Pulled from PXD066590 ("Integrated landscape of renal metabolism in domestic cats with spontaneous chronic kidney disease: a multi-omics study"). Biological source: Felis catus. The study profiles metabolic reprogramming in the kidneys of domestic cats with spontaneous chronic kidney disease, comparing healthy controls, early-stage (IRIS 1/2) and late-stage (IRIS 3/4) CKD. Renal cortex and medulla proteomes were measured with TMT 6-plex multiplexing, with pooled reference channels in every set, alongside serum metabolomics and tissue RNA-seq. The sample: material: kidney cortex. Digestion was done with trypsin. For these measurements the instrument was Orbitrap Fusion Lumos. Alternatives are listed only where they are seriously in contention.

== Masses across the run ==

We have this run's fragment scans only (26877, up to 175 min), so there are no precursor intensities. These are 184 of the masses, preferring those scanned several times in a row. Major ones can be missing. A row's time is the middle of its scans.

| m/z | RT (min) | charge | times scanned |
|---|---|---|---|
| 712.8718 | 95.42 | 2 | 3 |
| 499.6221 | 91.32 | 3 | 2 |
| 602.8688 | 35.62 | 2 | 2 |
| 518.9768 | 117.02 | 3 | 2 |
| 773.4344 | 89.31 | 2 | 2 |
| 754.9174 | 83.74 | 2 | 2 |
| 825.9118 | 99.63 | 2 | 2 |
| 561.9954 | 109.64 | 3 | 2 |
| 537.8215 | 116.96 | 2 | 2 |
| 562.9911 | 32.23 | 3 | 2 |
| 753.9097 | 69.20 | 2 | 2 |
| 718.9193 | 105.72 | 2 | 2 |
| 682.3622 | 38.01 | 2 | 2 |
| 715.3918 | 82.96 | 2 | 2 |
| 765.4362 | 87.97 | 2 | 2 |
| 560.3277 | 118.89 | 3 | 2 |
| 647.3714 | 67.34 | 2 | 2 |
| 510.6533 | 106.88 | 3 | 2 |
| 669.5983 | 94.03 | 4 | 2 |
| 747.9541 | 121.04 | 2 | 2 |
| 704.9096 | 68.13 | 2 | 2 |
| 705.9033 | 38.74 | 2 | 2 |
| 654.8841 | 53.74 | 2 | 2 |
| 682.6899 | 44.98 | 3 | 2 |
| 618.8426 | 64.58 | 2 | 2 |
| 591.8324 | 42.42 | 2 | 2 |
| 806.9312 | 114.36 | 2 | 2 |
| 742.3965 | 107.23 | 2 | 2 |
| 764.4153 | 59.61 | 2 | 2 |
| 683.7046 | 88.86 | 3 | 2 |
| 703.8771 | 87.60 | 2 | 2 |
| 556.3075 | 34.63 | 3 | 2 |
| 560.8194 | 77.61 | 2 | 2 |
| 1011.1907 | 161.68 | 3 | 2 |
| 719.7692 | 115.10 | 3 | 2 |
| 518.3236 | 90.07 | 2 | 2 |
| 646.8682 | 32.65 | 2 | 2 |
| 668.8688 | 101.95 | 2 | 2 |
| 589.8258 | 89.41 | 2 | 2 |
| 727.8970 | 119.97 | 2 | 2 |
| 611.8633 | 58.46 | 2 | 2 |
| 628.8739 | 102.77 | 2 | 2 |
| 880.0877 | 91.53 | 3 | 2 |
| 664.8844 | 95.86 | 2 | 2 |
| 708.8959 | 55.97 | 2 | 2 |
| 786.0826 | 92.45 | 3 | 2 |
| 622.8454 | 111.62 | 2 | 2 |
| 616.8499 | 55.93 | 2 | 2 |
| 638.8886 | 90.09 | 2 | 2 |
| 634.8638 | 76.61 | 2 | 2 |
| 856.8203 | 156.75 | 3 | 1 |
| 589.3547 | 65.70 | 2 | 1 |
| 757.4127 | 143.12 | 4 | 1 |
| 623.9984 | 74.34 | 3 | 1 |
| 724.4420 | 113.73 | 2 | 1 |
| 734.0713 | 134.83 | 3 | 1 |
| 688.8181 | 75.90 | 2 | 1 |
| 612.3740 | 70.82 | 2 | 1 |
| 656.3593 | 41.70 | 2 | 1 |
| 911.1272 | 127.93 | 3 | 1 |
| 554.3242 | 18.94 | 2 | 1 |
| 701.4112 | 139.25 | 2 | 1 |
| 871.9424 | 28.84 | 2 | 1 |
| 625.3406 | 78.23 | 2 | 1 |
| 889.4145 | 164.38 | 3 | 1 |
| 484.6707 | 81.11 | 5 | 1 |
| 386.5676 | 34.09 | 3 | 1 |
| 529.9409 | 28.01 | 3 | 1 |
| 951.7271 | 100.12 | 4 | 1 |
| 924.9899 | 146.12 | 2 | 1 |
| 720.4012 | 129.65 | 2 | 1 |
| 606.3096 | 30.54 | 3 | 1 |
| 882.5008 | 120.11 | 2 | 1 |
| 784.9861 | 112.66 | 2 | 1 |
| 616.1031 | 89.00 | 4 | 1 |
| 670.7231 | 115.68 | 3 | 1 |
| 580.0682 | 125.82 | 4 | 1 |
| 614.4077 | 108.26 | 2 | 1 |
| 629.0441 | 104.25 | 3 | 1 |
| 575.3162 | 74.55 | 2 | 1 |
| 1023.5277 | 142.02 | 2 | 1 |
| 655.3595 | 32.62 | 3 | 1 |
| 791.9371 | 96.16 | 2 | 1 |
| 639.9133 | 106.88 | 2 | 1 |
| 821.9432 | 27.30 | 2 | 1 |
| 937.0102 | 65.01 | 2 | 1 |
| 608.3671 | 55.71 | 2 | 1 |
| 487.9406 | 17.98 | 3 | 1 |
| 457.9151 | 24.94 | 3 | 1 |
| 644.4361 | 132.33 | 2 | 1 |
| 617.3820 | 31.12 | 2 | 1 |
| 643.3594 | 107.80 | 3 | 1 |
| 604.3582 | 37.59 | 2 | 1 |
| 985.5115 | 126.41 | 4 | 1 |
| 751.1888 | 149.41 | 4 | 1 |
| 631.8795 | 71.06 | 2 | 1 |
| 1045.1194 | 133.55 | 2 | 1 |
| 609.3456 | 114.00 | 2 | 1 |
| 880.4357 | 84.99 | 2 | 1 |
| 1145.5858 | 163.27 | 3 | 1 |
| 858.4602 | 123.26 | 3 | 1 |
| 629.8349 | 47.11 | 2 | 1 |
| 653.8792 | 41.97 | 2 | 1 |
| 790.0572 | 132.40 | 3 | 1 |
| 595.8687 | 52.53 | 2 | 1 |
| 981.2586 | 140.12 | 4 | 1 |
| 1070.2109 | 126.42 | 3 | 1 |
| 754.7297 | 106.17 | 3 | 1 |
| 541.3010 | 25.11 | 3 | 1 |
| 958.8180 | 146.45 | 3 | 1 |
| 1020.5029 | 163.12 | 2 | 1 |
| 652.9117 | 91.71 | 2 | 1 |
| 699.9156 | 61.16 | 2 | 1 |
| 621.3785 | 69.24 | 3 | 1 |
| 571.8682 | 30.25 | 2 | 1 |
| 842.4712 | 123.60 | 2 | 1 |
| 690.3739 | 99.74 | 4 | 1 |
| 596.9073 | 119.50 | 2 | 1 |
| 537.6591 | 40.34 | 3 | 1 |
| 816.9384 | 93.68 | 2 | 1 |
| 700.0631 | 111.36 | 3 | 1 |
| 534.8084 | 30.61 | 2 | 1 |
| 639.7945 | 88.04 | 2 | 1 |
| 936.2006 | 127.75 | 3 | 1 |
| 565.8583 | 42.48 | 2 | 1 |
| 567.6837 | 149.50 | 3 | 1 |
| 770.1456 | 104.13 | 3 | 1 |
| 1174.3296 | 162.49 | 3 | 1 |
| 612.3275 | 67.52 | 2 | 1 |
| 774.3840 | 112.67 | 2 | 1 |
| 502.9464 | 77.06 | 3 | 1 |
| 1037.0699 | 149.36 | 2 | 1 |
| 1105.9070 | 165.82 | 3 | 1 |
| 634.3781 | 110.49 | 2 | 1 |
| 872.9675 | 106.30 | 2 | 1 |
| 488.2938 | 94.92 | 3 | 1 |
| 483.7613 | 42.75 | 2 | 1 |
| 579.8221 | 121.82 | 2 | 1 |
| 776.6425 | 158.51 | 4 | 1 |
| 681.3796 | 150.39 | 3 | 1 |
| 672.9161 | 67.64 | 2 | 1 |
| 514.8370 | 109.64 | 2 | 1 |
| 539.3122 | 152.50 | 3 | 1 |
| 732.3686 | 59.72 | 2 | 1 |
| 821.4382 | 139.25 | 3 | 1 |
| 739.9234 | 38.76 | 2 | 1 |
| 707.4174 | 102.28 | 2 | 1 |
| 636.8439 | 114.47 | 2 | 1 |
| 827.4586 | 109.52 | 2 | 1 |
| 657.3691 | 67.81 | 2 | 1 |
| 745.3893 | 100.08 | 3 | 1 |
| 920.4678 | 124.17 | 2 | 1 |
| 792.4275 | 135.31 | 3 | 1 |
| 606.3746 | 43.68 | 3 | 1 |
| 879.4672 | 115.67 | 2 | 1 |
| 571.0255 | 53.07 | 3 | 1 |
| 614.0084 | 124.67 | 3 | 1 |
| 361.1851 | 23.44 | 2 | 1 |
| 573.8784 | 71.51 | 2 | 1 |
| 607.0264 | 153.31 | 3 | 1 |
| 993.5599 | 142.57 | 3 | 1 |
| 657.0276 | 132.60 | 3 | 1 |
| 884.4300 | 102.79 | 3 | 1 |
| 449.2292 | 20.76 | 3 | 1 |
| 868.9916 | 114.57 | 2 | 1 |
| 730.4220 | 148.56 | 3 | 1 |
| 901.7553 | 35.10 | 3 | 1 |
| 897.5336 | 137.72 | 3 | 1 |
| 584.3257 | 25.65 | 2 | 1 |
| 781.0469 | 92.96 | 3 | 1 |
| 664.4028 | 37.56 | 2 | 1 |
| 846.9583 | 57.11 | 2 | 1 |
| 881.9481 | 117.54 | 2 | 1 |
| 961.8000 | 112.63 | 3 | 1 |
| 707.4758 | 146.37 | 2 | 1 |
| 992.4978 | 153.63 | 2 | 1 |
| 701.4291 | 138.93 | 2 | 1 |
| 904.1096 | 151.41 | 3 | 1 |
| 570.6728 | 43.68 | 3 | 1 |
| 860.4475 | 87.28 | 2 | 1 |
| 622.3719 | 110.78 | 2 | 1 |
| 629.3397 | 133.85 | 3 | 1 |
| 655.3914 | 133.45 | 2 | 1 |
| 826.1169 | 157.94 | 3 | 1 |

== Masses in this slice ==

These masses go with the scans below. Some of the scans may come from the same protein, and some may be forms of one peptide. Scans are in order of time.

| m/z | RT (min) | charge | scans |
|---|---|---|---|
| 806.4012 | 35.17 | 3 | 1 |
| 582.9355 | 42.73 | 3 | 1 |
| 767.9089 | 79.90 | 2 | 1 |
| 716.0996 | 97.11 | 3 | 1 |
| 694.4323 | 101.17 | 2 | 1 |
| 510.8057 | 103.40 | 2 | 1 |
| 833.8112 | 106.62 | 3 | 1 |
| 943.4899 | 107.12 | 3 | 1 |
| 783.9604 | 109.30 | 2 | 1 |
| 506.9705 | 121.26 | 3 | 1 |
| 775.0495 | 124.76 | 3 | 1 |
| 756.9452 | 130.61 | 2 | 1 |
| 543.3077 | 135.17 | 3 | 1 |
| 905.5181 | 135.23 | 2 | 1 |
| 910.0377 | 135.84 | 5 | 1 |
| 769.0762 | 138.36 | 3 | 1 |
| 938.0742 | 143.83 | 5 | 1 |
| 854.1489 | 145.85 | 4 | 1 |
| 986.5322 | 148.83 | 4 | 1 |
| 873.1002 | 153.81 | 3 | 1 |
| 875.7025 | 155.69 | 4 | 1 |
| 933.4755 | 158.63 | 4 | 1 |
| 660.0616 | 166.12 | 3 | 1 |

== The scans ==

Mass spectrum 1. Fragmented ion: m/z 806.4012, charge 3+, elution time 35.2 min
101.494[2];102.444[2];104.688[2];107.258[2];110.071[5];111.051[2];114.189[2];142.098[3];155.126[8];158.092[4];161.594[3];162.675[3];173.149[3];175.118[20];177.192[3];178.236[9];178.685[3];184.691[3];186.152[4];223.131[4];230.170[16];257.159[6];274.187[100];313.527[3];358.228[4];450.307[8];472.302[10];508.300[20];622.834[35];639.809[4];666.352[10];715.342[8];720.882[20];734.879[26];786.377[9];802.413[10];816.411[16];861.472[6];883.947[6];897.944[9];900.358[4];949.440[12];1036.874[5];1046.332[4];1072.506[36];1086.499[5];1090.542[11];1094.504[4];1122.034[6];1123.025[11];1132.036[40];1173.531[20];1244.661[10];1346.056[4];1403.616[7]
Peptide: [TMT6plex]-GAGQK[TMT6plex]DNDSHYYFSDVR
Reliability: 99%
Source protein: Long-chain-fatty-acid--CoA ligase (ACSL5, A0ABI7W132)
What each peak is:
175.118	y1
274.187	y2
786.377	y6
949.440	y7
1086.499	y8
1173.531	y9
358.228	b2
508.300	b6++
1244.661	b8
622.834	b8++
666.352	b9++
734.879	b10++
816.411	b11++
897.944	b12++
1072.506	b15++
1122.034	b16++
158.092	y1-NH3
257.159	y2-NH3
110.071	immonium H
230.170	intact tag

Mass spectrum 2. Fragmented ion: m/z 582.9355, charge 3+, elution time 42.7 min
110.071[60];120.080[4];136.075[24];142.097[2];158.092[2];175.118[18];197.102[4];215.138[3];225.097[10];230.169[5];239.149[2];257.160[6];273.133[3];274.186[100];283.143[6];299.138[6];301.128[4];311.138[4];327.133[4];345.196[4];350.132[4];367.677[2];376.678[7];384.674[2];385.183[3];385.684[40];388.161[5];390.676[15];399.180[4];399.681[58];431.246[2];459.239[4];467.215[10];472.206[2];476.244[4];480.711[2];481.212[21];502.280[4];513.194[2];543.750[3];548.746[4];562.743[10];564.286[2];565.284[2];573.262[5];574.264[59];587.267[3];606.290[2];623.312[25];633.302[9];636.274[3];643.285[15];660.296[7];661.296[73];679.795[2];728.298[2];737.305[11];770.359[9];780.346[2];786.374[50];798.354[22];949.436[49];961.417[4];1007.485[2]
Compared with scan 1, this peptide measures about 670.40 Da lighter. Shared peaks include that scan's y1, y2, y6 and y7. Moved by the same mass, divided by the ion's charge: that scan's b8 to 574.264 (b3 here), b10++ to 399.681 (b5++ here), b11++ to 481.212 (b6++ here), b12++ to 562.743 (b7++ here), b15++ to 737.305 (b10++ here).
Peptide: [TMT6plex]-DNDSHYYFSDVR
Reliability: 99%
Source protein: Long-chain-fatty-acid--CoA ligase (ACSL5, A0ABI7W132)
What each peak is:
175.118	y1
274.186	y2
476.244	y4
623.312	y5
786.374	y6
949.436	y7
543.750	y8++
587.267	y9++
345.196	b1
459.239	b2
574.264	b3
661.296	b4
798.354	b5
399.681	b5++
961.417	b6
481.212	b6++
562.743	b7++
636.274	b8++
679.795	b9++
737.305	b10++
158.092	y1-NH3
257.160	y2-NH3
606.290	y5-NH3
643.285	b4-H2O
780.346	b5-H2O
390.676	b5-H2O++
472.206	b6-H2O++
728.298	b10-H2O++
431.246	a2
633.302	a4
770.359	a5
197.102	internal-SH-CO
225.097	internal-SH
273.133	internal-HY-CO
283.143	internal-YF-CO
299.138	internal-YY-CO
301.128	internal-HY
311.138	internal-YF
327.133	internal-YY
350.132	internal-FSD
388.161	internal-SHY
513.194	internal-YFSD
110.071	immonium H
120.080	immonium F
136.075	immonium Y
230.169	intact tag

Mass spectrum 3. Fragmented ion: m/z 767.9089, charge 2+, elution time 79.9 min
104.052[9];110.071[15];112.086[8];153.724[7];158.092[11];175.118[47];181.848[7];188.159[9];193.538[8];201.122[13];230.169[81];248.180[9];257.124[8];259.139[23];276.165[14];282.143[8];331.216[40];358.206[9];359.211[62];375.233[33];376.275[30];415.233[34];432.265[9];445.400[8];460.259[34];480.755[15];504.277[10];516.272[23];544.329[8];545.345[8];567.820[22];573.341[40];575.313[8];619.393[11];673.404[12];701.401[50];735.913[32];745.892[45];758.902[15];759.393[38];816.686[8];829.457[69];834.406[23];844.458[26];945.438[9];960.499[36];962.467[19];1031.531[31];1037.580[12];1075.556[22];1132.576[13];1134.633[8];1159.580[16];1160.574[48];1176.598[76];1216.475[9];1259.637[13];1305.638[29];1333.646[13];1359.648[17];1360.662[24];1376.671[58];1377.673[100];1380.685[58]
Peptide: [TMT6plex]-ETLQQMAEVTR
Reliability: 99%
Source protein: Glucosidase 2 subunit beta (PRKCSH, A0ABI7ZR54)
What each peak is:
175.118	y1
276.165	y2
375.233	y3
504.277	y4
575.313	y5
834.406	y7
962.467	y8
1075.556	y9
1176.598	y10
359.211	b1
460.259	b2
573.341	b3
701.401	b4
829.457	b5
960.499	b6
1031.531	b7
1160.574	b8
1259.637	b9
158.092	y1-NH3
259.139	y2-NH3
358.206	y3-NH3
945.438	y8-NH3
1159.580	y10-NH3
331.216	a1
432.265	a2
545.345	a3
673.404	a4
1132.576	a8
758.902	p-H2O++
759.393	p-NH3++
201.122	internal-VT
257.124	internal-QQ
104.052	immonium M
112.086	immonium R-NH3
230.169	intact tag

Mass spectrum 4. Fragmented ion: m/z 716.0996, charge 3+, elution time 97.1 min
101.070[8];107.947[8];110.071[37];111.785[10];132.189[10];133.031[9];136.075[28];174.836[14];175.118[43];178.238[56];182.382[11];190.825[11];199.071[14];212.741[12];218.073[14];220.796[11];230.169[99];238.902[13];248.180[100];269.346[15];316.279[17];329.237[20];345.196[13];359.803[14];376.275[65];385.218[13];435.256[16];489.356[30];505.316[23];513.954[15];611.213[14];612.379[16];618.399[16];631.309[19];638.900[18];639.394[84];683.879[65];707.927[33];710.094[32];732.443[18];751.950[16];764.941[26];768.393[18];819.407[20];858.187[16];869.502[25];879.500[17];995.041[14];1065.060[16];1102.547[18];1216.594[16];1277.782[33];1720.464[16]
Peptide: [TMT6plex]-K[TMT6plex]LVSYLDHNLEK[TMT6plex]
Reliability: 90%
Source protein: Prosaposin (PSAP, A0ABI7YHN0)
What each peak is:
376.275	y1
505.316	y2
618.399	y3
732.443	y4
869.502	y5
435.256	y5++
1277.782	b7
639.394	b7++
707.927	b8++
764.941	b9++
710.094	p-H2O+++
110.071	immonium H
136.075	immonium Y
230.169	intact tag

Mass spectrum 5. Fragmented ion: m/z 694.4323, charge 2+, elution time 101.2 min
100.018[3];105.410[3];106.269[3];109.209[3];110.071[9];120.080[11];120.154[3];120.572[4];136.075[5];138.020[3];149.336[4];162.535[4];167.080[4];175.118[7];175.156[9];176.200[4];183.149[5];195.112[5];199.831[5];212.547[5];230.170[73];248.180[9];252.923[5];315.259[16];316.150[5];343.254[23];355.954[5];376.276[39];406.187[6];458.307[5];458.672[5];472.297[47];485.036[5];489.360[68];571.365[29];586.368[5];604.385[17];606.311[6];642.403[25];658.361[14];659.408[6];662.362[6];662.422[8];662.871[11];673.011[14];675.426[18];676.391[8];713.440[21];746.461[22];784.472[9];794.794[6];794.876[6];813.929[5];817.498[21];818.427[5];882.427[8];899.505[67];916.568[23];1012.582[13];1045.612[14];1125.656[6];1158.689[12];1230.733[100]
Peptide: [TMT6plex]-LEVAAADIK[TMT6plex]
Reliability: 99%
Source protein: Cytosolic non-specific dipeptidase (CNDP2, A0ABI7X4T6)
What each peak is:
376.276	y1
489.360	y2
604.385	y3
675.426	y4
746.461	y5
817.498	y6
916.568	y7
1045.612	y8
343.254	b1
472.297	b2
571.365	b3
642.403	b4
713.440	b5
784.472	b6
899.505	b7
1012.582	b8
586.368	y3-H2O
315.259	a1
230.170	intact tag

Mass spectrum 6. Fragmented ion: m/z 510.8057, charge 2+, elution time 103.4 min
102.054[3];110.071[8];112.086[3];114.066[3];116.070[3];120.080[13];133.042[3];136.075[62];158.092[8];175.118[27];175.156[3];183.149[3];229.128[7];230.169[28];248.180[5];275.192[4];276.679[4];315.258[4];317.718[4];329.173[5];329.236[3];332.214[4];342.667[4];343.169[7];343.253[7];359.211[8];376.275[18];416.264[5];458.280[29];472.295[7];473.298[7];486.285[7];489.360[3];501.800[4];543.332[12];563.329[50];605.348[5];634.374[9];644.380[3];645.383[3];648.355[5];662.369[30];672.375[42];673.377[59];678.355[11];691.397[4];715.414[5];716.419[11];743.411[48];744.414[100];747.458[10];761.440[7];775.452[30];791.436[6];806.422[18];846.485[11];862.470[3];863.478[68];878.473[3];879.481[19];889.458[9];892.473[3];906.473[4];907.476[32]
Peptide: [TMT6plex]-IDFGLAR
Reliability: 80%
Also possible: [TMT6plex]-LDFGLAR (15%)
The I/L forms fit the peaks equally well.
Source protein: Myosin light chain kinase, smooth muscle (MYLK, A0ABI7XTJ0)
What each peak is for the first candidate:
175.118	y1
416.264	y4
563.329	y5
678.355	y6
343.253	b1
458.280	b2
605.348	b3
662.369	b4
775.452	b5
846.485	b6
158.092	y1-NH3
229.128	y2-NH3
315.258	a1
634.374	a4
747.458	a5
501.800	p-H2O++
112.086	immonium R-NH3
120.080	immonium F
230.169	intact tag

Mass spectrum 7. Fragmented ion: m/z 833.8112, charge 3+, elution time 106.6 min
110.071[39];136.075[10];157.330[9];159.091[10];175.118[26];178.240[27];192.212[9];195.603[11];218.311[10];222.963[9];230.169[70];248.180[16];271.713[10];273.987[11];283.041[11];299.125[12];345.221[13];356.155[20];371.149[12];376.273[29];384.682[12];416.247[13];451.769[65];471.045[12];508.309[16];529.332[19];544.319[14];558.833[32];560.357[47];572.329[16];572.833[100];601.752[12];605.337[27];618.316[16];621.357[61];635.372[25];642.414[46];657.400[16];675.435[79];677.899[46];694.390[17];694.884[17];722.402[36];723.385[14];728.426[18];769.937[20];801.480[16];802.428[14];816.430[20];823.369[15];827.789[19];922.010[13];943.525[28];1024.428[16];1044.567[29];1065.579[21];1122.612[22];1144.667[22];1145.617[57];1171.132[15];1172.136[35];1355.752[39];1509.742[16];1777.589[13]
Peptide: [TMT6plex]-GEK[TMT6plex]EIEPITTSQALQIAGR
Reliability: 99%
Source protein: ATP-dependent RNA helicase SUPV3L1, mitochondrial (SUPV3L1, A0ABI7Y7G0)
What each peak is:
175.118	y1
544.319	y5
657.400	y6
728.426	y7
943.525	y9
1044.567	y10
1145.617	y11
1355.752	y13
451.769	b4++
508.309	b5++
1144.667	b6
572.833	b6++
621.357	b7++
677.899	b8++
922.010	b13++
769.937	b10-H2O++
230.169	intact tag

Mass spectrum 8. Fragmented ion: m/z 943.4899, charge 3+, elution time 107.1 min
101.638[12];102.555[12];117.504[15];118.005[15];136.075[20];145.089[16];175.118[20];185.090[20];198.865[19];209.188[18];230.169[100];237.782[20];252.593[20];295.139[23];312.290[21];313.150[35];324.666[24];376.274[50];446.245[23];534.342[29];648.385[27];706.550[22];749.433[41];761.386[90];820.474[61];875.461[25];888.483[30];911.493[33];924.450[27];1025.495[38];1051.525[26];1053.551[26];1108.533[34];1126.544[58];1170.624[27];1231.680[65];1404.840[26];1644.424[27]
Peptide: [TMT6plex]-ESVTDYTTPSSSLPNTVATNSAK[TMT6plex]
Reliability: 99%
Source protein: BAT2 N-terminal domain-containing protein (PRRC2C, A0ABI7WD04)
What each peak is:
376.274	y1
534.342	y3
648.385	y4
749.433	y5
820.474	y6
1231.680	y10
446.245	b2
761.386	b5
924.450	b6
1025.495	b7
1126.544	b8
1108.533	b8-H2O
185.090	internal-PS
295.139	internal-PNT-H2O
313.150	internal-PNT
136.075	immonium Y
230.169	intact tag

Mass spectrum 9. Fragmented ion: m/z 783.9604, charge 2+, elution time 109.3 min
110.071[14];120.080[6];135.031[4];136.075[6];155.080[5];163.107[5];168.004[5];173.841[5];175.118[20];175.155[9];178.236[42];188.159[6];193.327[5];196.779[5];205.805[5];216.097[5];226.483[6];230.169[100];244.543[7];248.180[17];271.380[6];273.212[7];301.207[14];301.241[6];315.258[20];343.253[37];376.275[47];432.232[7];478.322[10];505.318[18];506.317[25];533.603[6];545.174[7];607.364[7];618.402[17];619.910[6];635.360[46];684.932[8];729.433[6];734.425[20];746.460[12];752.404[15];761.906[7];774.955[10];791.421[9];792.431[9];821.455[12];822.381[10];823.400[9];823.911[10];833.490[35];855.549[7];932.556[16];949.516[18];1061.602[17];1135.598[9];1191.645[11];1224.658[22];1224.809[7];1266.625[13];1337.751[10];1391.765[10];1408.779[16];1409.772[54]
Peptide: [TMT6plex]-LYEVSQLEK[TMT6plex]
Reliability: 99%
Source protein: Cytosolic non-specific dipeptidase (CNDP2, A0ABI7X4T6)
What each peak is:
376.275	y1
505.318	y2
618.402	y3
746.460	y4
833.490	y5
932.556	y6
1061.602	y7
1224.658	y8
343.253	b1
506.317	b2
635.360	b3
734.425	b4
821.455	b5
949.516	b6
1191.645	b8
729.433	y4-NH3
315.258	a1
478.322	a2
607.364	a3
774.955	p-H2O++
216.097	internal-SQ
136.075	immonium Y
230.169	intact tag

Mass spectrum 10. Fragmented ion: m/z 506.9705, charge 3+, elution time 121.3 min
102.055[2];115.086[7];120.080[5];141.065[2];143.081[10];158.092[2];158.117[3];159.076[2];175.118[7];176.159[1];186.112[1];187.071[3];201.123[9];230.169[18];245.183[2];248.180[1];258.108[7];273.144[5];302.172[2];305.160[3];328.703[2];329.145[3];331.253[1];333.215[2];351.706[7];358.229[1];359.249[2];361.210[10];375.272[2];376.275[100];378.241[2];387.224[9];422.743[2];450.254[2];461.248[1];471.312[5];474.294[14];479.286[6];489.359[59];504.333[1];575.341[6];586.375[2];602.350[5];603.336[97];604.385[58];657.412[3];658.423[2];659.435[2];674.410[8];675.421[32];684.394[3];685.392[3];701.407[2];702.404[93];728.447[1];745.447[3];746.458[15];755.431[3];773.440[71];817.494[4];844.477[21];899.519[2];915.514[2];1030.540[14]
Against scan 5, the neutral mass is about 131.04 Da heavier. Recurring here: that scan's y1, y2, y3, y4, y5 and y6. Moved by the same mass: that scan's b1 to 474.294 (b2 here), b2 to 603.336 (b3 here), b3 to 702.404 (b4 here), b4 to 773.440 (b5 here), b5 to 844.477 (b6 here).
Peptide: [TMT6plex]-MLEVAAADIK[TMT6plex]
Reliability: 99%
Source protein: Cytosolic non-specific dipeptidase (CNDP2, A0ABI7X4T6)
What each peak is:
376.275	y1
489.359	y2
245.183	y2++
604.385	y3
675.421	y4
746.458	y5
817.494	y6
361.210	b1
474.294	b2
603.336	b3
702.404	b4
773.440	b5
844.477	b6
915.514	b7
1030.540	b8
359.249	y1-NH3
586.375	y3-H2O
657.412	y4-H2O
728.447	y5-H2O
684.394	b4-H2O
755.431	b5-H2O
333.215	a1
575.341	a3
674.410	a4
745.447	a5
115.086	internal-AA-CO
143.081	internal-AA
159.076	internal-AD-CO
187.071	internal-AD
258.108	internal-AAD
329.145	internal-AAAD
102.055	immonium E
230.169	intact tag
658.423	y4-H2O iso1

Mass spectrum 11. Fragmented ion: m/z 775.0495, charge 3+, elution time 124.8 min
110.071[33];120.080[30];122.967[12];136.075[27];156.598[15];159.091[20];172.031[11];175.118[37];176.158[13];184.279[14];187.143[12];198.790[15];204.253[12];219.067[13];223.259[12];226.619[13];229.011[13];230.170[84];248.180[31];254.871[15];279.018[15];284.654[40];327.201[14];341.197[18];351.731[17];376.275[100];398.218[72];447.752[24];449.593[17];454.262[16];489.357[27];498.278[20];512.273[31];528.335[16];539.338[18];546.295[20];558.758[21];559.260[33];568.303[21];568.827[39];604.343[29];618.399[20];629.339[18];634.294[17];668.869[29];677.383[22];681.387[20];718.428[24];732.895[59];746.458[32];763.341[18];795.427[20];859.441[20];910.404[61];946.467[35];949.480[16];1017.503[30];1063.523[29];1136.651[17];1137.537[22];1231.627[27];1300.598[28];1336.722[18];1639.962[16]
Peptide: [TMT6plex]-SHNLNVEYNIFEGLEC[Carbamidomethyl]R
Reliability: 99%
Source protein: Dihydropyrimidinase like 4 (DPYSL4, A0ABI7X607)
What each peak is:
175.118	y1
634.294	y5
763.341	y6
910.404	y7
1137.537	y9
454.262	b2
568.303	b3
284.654	b3++
681.387	b4
341.197	b4++
795.427	b5
398.218	b5++
447.752	b6++
512.273	b7++
559.260	y4-H2O
327.201	internal-LNV
110.071	immonium H
120.080	immonium F
136.075	immonium Y
230.170	intact tag

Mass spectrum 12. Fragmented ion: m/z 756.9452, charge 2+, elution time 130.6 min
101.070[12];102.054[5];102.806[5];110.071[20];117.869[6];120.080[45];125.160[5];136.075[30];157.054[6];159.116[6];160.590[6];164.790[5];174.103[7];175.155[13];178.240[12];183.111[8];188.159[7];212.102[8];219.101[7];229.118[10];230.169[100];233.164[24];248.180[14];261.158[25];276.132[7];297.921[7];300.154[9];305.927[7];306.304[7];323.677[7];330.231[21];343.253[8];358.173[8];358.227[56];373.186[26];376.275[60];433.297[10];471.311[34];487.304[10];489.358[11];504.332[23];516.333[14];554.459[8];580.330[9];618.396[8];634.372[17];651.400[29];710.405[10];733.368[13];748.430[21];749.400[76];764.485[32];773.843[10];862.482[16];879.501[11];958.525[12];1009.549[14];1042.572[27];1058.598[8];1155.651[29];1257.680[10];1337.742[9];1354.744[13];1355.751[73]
Peptide: [TMT6plex]-QIYDIFQK[TMT6plex]
Reliability: 99%
Source protein: a variant or close relative of RNA helicase (EIF4A2, A0ABI7ZCN2)
What each peak is:
376.275	y1
504.332	y2
651.400	y3
764.485	y4
1042.572	y6
1155.651	y7
358.227	b1
471.311	b2
634.372	b3
749.400	b4
862.482	b5
1009.549	b6
487.304	y2-NH3
330.231	a1
748.430	p-NH3++
229.118	internal-DI
233.164	internal-IF-CO
261.158	internal-IF
276.132	internal-FQ
101.070	immonium Q
120.080	immonium F
136.075	immonium Y
230.169	intact tag

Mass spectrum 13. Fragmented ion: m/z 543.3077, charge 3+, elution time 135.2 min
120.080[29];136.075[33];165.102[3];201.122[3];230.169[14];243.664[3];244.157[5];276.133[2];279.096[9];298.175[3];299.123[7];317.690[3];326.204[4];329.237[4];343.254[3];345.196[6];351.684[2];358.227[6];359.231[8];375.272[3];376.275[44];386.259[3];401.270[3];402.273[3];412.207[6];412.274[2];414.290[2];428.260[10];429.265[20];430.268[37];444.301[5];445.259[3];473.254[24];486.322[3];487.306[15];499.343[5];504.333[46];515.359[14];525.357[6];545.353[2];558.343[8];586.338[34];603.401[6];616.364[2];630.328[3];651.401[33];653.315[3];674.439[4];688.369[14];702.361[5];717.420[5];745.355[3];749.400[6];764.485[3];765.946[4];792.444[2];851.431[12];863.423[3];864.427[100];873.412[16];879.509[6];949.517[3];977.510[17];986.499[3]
Compared with scan 12, this peptide measures about 115.03 Da heavier. Shared peaks include scan 12's y1, y2, y3 and y4. Shifted by that mass: that scan's b1 to 473.254 (b2 here), b2 to 586.338 (b3 here), b3 to 749.400 (b4 here), b4 to 864.427 (b5 here), b5 to 977.510 (b6 here).
Peptide: [TMT6plex]-DQIYDIFQK[TMT6plex]
Reliability: 99%
Source protein: a variant or close relative of RNA helicase (EIF4A2, A0ABI7ZCN2)
What each peak is:
376.275	y1
504.333	y2
651.401	y3
326.204	y3++
764.485	y4
879.509	y5
345.196	b1
473.254	b2
586.338	b3
749.400	b4
864.427	b5
977.510	b6
486.322	y2-H2O
487.306	y2-NH3
244.157	y2-NH3++
317.690	y3-NH3++
445.259	a2
558.343	a3
949.517	a6
276.133	internal-FQ
279.096	internal-YD
120.080	immonium F
136.075	immonium Y
230.169	intact tag

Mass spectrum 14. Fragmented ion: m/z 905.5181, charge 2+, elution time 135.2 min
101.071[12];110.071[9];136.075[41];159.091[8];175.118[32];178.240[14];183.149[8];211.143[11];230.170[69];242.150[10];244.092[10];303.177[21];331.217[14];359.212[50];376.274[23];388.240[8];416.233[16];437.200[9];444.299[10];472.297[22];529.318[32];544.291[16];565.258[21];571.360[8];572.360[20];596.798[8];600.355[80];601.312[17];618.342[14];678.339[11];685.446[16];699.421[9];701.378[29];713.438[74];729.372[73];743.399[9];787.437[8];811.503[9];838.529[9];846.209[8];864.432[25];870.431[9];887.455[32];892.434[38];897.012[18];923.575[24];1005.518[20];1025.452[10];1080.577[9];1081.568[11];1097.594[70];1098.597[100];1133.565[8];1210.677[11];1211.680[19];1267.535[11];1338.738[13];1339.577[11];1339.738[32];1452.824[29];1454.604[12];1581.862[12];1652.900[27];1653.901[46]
Peptide: [TMT6plex]-ELGALPLPLSASEQR
Reliability: 99%
Source protein: t-SNARE coiled-coil homology domain-containing protein (STX12, A0ABI7YZ35)
What each peak is:
175.118	y1
303.177	y2
887.455	y8
1097.594	y10
1210.677	y11
1338.738	y13
359.212	b1
472.297	b2
529.318	b3
600.355	b4
713.438	b5
923.575	b7
870.431	y8-NH3
1080.577	y10-NH3
331.217	a1
444.299	a2
572.360	a4
685.446	a5
242.150	internal-LGA
101.071	immonium Q
230.170	intact tag
1081.568	y10-NH3 iso1

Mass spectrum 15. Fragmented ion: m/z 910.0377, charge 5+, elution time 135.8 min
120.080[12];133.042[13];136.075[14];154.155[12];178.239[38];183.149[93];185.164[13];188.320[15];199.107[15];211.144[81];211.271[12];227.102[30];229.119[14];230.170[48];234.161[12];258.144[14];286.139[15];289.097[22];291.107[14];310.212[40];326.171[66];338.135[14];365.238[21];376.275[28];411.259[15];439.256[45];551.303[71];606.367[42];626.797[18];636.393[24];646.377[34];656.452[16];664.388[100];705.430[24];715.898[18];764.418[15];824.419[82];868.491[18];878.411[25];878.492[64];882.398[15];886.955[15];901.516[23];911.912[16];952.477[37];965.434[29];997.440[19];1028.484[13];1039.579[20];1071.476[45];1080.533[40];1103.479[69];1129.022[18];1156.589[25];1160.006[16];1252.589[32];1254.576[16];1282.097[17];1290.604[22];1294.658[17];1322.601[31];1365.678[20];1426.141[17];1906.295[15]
Peptide: [TMT6plex]-YASIC[Carbamidomethyl]QQN[Deamidated]GLVPIVEPEVLPDGDHDM[Oxidation]EHC[Carbamidomethyl]QYVTEK[TMT6plex]
Reliability: 90%
Source protein: Fructose-bisphosphate aldolase (ALDOB, A0ABI7WN22)
What each peak is:
376.275	y1
606.367	y3
705.430	y4
868.491	y5
1156.589	y7
997.440	y14++
1103.479	y16++
1160.006	y17++
1322.601	y20++
551.303	b3
664.388	b4
824.419	b5
952.477	b6
1080.533	b7
1252.589	b9
1365.678	b10
965.434	y14-CH4SO++
1071.476	y16-CH4SO++
1290.604	y20-CH4SO++
646.377	b4-H2O
365.238	a1
636.393	a4
286.139	internal-N[Deamidated]GL
310.212	internal-LVP
326.171	internal-VEP
439.256	internal-PIVE
133.042	immonium C(cam)
136.075	immonium Y
230.170	intact tag

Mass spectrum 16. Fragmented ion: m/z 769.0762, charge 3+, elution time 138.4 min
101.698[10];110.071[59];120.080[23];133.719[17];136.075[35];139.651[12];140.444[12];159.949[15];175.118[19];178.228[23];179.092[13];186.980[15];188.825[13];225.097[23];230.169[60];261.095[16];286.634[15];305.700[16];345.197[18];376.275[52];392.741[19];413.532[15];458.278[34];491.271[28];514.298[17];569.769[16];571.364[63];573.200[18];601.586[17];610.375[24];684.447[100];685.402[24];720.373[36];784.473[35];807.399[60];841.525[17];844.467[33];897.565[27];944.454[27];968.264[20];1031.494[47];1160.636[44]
Peptide: [TMT6plex]-DIILPTYDISHSTLEAMR selected as M+1
Reliability: 99%
Source protein: Glycosyl transferase CAP10 domain-containing protein (POGLUT3, A0ABI7XIP8)
What each peak is:
175.118	y1
720.373	y6
807.399	y7
944.454	y8
1031.494	y9
345.197	b1
458.278	b2
571.364	b3
684.447	b4
1160.636	b8
225.097	internal-SH
110.071	immonium H
136.075	immonium Y
230.169	intact tag

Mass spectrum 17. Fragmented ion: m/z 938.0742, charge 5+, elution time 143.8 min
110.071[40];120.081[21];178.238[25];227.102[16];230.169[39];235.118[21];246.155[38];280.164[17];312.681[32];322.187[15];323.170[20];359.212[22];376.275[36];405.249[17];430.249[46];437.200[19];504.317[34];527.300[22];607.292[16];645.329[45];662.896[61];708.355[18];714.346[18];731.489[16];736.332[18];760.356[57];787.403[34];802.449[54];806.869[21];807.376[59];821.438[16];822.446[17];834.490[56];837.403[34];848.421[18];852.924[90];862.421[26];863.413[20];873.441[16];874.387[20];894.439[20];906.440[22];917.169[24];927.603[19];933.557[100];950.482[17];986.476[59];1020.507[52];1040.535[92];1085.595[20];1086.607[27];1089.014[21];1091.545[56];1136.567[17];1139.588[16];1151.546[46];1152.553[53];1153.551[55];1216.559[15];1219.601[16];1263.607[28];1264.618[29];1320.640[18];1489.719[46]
Peptide: [TMT6plex]-EAPPPLVPPQPAASPPEEDK[TMT6plex]MPPYDEQTQAFIDAAQEAR
Reliability: 90%
Source protein: Glucosidase 2 subunit beta (PRKCSH, A0ABI7ZR54)
What each peak is:
246.155	y2
645.329	y6
323.170	y6++
760.356	y7
873.441	y8
1020.507	y9
1091.545	y10
1219.601	y11
1320.640	y12
359.212	b1
430.249	b2
527.300	b3
834.490	b6
933.557	b7
405.249	internal-PPPL
504.317	internal-PPPLV
120.081	immonium F
230.169	intact tag

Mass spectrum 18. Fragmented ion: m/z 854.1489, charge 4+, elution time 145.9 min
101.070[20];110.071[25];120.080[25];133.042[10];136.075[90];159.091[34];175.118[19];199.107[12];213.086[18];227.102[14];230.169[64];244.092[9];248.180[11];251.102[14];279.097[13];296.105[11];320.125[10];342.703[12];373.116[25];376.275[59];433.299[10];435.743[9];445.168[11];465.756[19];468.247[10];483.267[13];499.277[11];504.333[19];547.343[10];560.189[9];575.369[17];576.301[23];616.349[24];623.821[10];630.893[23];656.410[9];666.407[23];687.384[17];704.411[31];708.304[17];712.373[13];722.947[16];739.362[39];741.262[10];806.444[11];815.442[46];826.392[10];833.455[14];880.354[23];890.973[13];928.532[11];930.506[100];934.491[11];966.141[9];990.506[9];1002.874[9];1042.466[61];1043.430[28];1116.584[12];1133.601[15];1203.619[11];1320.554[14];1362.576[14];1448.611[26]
Peptide: [TMT6plex]-SQMYSTDYDQILPDC[Carbamidomethyl]YSWPEEAQK[TMT6plex] selected as M+1
Reliability: 99%
Source protein: Malic enzyme (ME1, A0ABI7X4M8)
What each peak is:
376.275	y1
504.333	y2
575.369	y3
704.411	y4
833.455	y5
930.506	y6
465.756	y6++
1116.584	y7
1203.619	y8
576.301	b3
739.362	b4
826.392	b5
1042.466	b7
1320.554	b9
1448.611	b10
687.384	y4-NH3
815.442	y5-H2O
199.107	internal-PE-CO
213.086	internal-PD
227.102	internal-PE
244.092	internal-DQ
251.102	internal-YS
279.097	internal-DY
373.116	internal-PDC[Carbamidomethyl]
101.070	immonium Q
133.042	immonium C(cam)
136.075	immonium Y
159.091	immonium W
230.169	intact tag

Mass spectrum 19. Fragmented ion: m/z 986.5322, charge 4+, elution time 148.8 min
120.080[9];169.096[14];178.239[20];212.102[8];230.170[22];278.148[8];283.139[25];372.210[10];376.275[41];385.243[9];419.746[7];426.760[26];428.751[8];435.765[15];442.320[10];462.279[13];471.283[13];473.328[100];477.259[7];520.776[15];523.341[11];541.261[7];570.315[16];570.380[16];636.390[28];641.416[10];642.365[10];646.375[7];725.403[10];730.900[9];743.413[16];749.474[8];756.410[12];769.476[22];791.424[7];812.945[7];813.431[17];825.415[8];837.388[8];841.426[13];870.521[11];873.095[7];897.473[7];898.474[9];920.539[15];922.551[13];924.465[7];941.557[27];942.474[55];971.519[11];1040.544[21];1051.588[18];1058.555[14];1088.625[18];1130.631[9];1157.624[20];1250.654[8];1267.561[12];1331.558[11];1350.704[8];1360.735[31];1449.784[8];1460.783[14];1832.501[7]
Peptide: [TMT6plex]-VIQAQTAFSANPANPAILSEASAPISQDGNLYPK[TMT6plex] selected as M+1
Reliability: 90%
Source protein: PDZ domain-containing protein (SDCBP, A0ABI7WBG1)
What each peak is:
376.275	y1
473.328	y2
636.390	y3
749.474	y4
920.539	y6
1250.654	y9
1460.783	y11
730.900	y11++
442.320	b2
570.380	b3
641.416	b4
769.476	b5
870.521	b6
941.557	b7
1088.625	b8
1360.735	b11
169.096	internal-PA
212.102	internal-NP
283.139	internal-ANP
385.243	internal-AILS
541.261	internal-PISQD
120.080	immonium F
230.170	intact tag

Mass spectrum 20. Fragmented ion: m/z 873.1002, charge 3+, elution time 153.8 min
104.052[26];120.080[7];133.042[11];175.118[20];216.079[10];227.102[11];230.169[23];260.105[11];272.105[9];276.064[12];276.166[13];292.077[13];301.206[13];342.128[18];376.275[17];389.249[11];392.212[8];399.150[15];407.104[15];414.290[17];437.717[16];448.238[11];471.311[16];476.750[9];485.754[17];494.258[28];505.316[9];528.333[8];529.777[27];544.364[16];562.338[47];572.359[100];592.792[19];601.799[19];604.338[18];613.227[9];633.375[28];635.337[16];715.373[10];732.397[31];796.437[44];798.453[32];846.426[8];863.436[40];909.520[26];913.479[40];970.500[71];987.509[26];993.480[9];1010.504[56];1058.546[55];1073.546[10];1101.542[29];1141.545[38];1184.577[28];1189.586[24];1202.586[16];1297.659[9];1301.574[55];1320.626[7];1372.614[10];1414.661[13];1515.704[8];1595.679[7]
Peptide: [TMT6plex]-ALGGGC[Carbamidomethyl]ELAMMC[Carbamidomethyl]DIIYAGEK[TMT6plex]
Reliability: 99%
Source protein: Enoyl-CoA hydratase, mitochondrial (A0ABI7X9J1)
What each peak is:
376.275	y1
505.316	y2
562.338	y3
633.375	y4
796.437	y5
909.520	y6
1297.659	y9
301.206	b1
414.290	b2
471.311	b3
528.333	b4
987.509	b8
1058.546	b9
1189.586	b10
1320.626	b11
1595.679	b13
863.436	y13-H2O++
407.104	internal-MC[Carbamidomethyl]D
104.052	immonium M
133.042	immonium C(cam)
230.169	intact tag

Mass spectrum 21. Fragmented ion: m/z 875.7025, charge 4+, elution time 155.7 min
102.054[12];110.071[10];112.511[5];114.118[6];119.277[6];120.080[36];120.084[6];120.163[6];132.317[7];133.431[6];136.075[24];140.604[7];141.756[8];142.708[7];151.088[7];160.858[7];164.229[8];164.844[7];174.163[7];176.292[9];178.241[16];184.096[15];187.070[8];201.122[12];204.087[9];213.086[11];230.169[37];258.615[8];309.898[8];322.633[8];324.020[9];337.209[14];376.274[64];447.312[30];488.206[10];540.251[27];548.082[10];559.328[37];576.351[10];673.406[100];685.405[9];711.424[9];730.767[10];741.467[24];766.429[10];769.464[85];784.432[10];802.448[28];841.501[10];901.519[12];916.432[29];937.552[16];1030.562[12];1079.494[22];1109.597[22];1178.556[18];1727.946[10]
Peptide: [TMT6plex]-SLEPLPANGPDFGALGEEAEFVEVEPEAK[TMT6plex]
Reliability: 90%
Source protein: POTRA domain-containing protein (SAMM50, A0ABI7YF38)
What each peak is:
376.274	y1
447.312	y2
576.351	y3
673.406	y4
337.209	y4++
802.448	y5
901.519	y6
1030.562	y7
559.328	b3
769.464	b5
937.552	b7
784.432	y5-H2O
741.467	a5
187.070	internal-GE
213.086	internal-PD
488.206	internal-PDFGA
102.054	immonium E
120.080	immonium F
230.169	intact tag

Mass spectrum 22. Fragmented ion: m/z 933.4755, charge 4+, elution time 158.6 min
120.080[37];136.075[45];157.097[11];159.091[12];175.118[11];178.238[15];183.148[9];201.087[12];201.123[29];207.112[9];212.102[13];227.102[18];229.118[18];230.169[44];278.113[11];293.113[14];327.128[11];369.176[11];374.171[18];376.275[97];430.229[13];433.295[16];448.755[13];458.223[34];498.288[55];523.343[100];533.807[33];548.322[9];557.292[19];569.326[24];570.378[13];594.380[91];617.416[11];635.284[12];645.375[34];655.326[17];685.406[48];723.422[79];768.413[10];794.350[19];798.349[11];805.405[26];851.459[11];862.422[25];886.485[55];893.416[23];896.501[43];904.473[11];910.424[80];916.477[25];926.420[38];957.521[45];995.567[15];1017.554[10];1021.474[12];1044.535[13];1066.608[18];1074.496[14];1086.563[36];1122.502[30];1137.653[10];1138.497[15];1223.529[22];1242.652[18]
Peptide: [TMT6plex]-VLQDPNVAAFMVEPIQGEAGVVVPDPGYMM[Oxidation]GVR
Reliability: 30%
Also possible: [TMT6plex]-VLQDPNVAAFM[Oxidation]VEPIQGEAGVVVPDPGYMMGVR (30%); [TMT6plex]-VLQDPNVAAFMVEPIQGEAGVVVPDPGYM[Oxidation]MGVR (30%)
The doubt is over which residue is modified.
Source protein: Ornithine aminotransferase (OAT, A0ABI7WPF8)
What each peak is for the first candidate:
175.118	y1
926.420	y8
1138.497	y10
570.378	b3
685.406	b4
896.501	b6
995.567	b7
1066.608	b8
1137.653	b9
862.422	y8-CH4SO
1074.496	y10-CH4SO
120.080	immonium F
136.075	immonium Y
230.169	intact tag

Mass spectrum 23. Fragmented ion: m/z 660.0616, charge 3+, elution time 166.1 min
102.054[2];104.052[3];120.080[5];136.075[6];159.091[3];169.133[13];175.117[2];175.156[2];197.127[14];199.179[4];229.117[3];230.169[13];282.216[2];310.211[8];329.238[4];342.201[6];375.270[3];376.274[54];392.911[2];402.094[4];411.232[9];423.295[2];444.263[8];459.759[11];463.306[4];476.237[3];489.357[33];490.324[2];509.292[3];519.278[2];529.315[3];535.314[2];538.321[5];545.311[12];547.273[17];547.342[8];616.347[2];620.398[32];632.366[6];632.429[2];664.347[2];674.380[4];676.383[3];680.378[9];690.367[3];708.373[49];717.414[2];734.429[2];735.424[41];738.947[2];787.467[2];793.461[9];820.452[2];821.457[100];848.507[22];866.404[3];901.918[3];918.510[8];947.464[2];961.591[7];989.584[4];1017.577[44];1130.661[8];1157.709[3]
Peptide: [TMT6plex]-VDTYLPVILDMIK[TMT6plex]
Reliability: 99%
Source protein: Prosaposin (PSAP, A0ABI7YHN0)
What each peak is:
376.274	y1
489.357	y2
620.398	y3
735.424	y4
848.507	y5
961.591	y6
1157.709	y8
329.238	b1
444.263	b2
545.311	b3
708.373	b4
821.457	b5
918.510	b6
1017.577	b7
1130.661	b8
717.414	y4-H2O
690.367	b4-H2O
680.378	a4
793.461	a5
989.584	p++
169.133	internal-PV-CO
197.127	internal-PV
229.117	internal-LD
310.211	internal-LPV
342.201	internal-ILD
423.295	internal-LPVI
538.321	internal-PVILD
104.052	immonium M
136.075	immonium Y
230.169	intact tag

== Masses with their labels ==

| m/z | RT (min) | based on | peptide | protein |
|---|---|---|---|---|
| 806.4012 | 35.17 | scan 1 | [TMT6plex]-GAGQK[TMT6plex]DNDSHYYFSDVR | ACSL5 |
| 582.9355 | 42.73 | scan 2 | [TMT6plex]-DNDSHYYFSDVR | ACSL5 |
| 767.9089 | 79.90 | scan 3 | [TMT6plex]-ETLQQMAEVTR | PRKCSH |
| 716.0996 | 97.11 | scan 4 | [TMT6plex]-K[TMT6plex]LVSYLDHNLEK[TMT6plex] | PSAP |
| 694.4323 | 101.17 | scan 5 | [TMT6plex]-LEVAAADIK[TMT6plex] | CNDP2 |
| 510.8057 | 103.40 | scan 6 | [TMT6plex]-IDFGLAR (I or L uncertain) | MYLK |
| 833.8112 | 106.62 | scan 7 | [TMT6plex]-GEK[TMT6plex]EIEPITTSQALQIAGR | SUPV3L1 |
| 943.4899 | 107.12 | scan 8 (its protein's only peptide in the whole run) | [TMT6plex]-ESVTDYTTPSSSLPNTVATNSAK[TMT6plex] | PRRC2C (rests on one peptide) |
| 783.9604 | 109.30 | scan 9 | [TMT6plex]-LYEVSQLEK[TMT6plex] | CNDP2 |
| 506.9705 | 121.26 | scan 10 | [TMT6plex]-MLEVAAADIK[TMT6plex] | CNDP2 |
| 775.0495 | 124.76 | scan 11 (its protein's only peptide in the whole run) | [TMT6plex]-SHNLNVEYNIFEGLEC[Carbamidomethyl]R | DPYSL4 (rests on one peptide) |
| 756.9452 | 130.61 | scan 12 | [TMT6plex]-QIYDIFQK[TMT6plex] | a variant or close relative of EIF4A2 |
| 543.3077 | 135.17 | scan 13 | [TMT6plex]-DQIYDIFQK[TMT6plex] | a variant or close relative of EIF4A2 |
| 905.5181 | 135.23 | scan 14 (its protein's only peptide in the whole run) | [TMT6plex]-ELGALPLPLSASEQR | STX12 (rests on one peptide) |
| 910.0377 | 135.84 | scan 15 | [TMT6plex]-YASIC[Carbamidomethyl]QQN[Deamidated]GLVPIVEPEVLPDGDHDM[Oxidation]EHC[Carbamidomethyl]QYVTEK[TMT6plex] | ALDOB |
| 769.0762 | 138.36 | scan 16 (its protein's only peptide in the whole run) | [TMT6plex]-DIILPTYDISHSTLEAMR selected as M+1 | POGLUT3 (rests on one peptide) |
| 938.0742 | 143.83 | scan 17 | [TMT6plex]-EAPPPLVPPQPAASPPEEDK[TMT6plex]MPPYDEQTQAFIDAAQEAR | PRKCSH |
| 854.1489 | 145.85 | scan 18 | [TMT6plex]-SQMYSTDYDQILPDC[Carbamidomethyl]YSWPEEAQK[TMT6plex] selected as M+1 | ME1 |
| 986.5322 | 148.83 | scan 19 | [TMT6plex]-VIQAQTAFSANPANPAILSEASAPISQDGNLYPK[TMT6plex] selected as M+1 | SDCBP |
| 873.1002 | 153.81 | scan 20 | [TMT6plex]-ALGGGC[Carbamidomethyl]ELAMMC[Carbamidomethyl]DIIYAGEK[TMT6plex] | Enoyl-CoA hydratase, mitochondrial (A0ABI7X9J1) |
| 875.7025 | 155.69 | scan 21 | [TMT6plex]-SLEPLPANGPDFGALGEEAEFVEVEPEAK[TMT6plex] | SAMM50 |
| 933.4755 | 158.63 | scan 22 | [TMT6plex]-VLQDPNVAAFMVEPIQGEAGVVVPDPGYMM[Oxidation]GVR (site uncertain) | OAT |
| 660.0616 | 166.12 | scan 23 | [TMT6plex]-VDTYLPVILDMIK[TMT6plex] | PSAP |

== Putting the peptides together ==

- Scans 1 and 2: 2 peptides of Long-chain-fatty-acid--CoA ligase (ACSL5, A0ABI7W132). These scans cover residues 112-128 of its 736 residues.
- Scans 3 and 17: 2 peptides of Glucosidase 2 subunit beta (PRKCSH, A0ABI7ZR54). These scans cover residues 124-134 and 370-408 of its 562 residues.
- Scans 4 and 23: 2 peptides of Prosaposin (PSAP, A0ABI7YHN0). These scans cover residues 157-169 and 461-472 of its 571 residues.
- Scans 5, 9 and 10: 3 peptides of Cytosolic non-specific dipeptidase (CNDP2, A0ABI7X4T6). These scans cover residues 44-53 and 467-475 of its 475 residues.
- Scans 12 and 13: 2 peptides of RNA helicase (EIF4A2, A0ABI7ZCN2) or of its close relatives.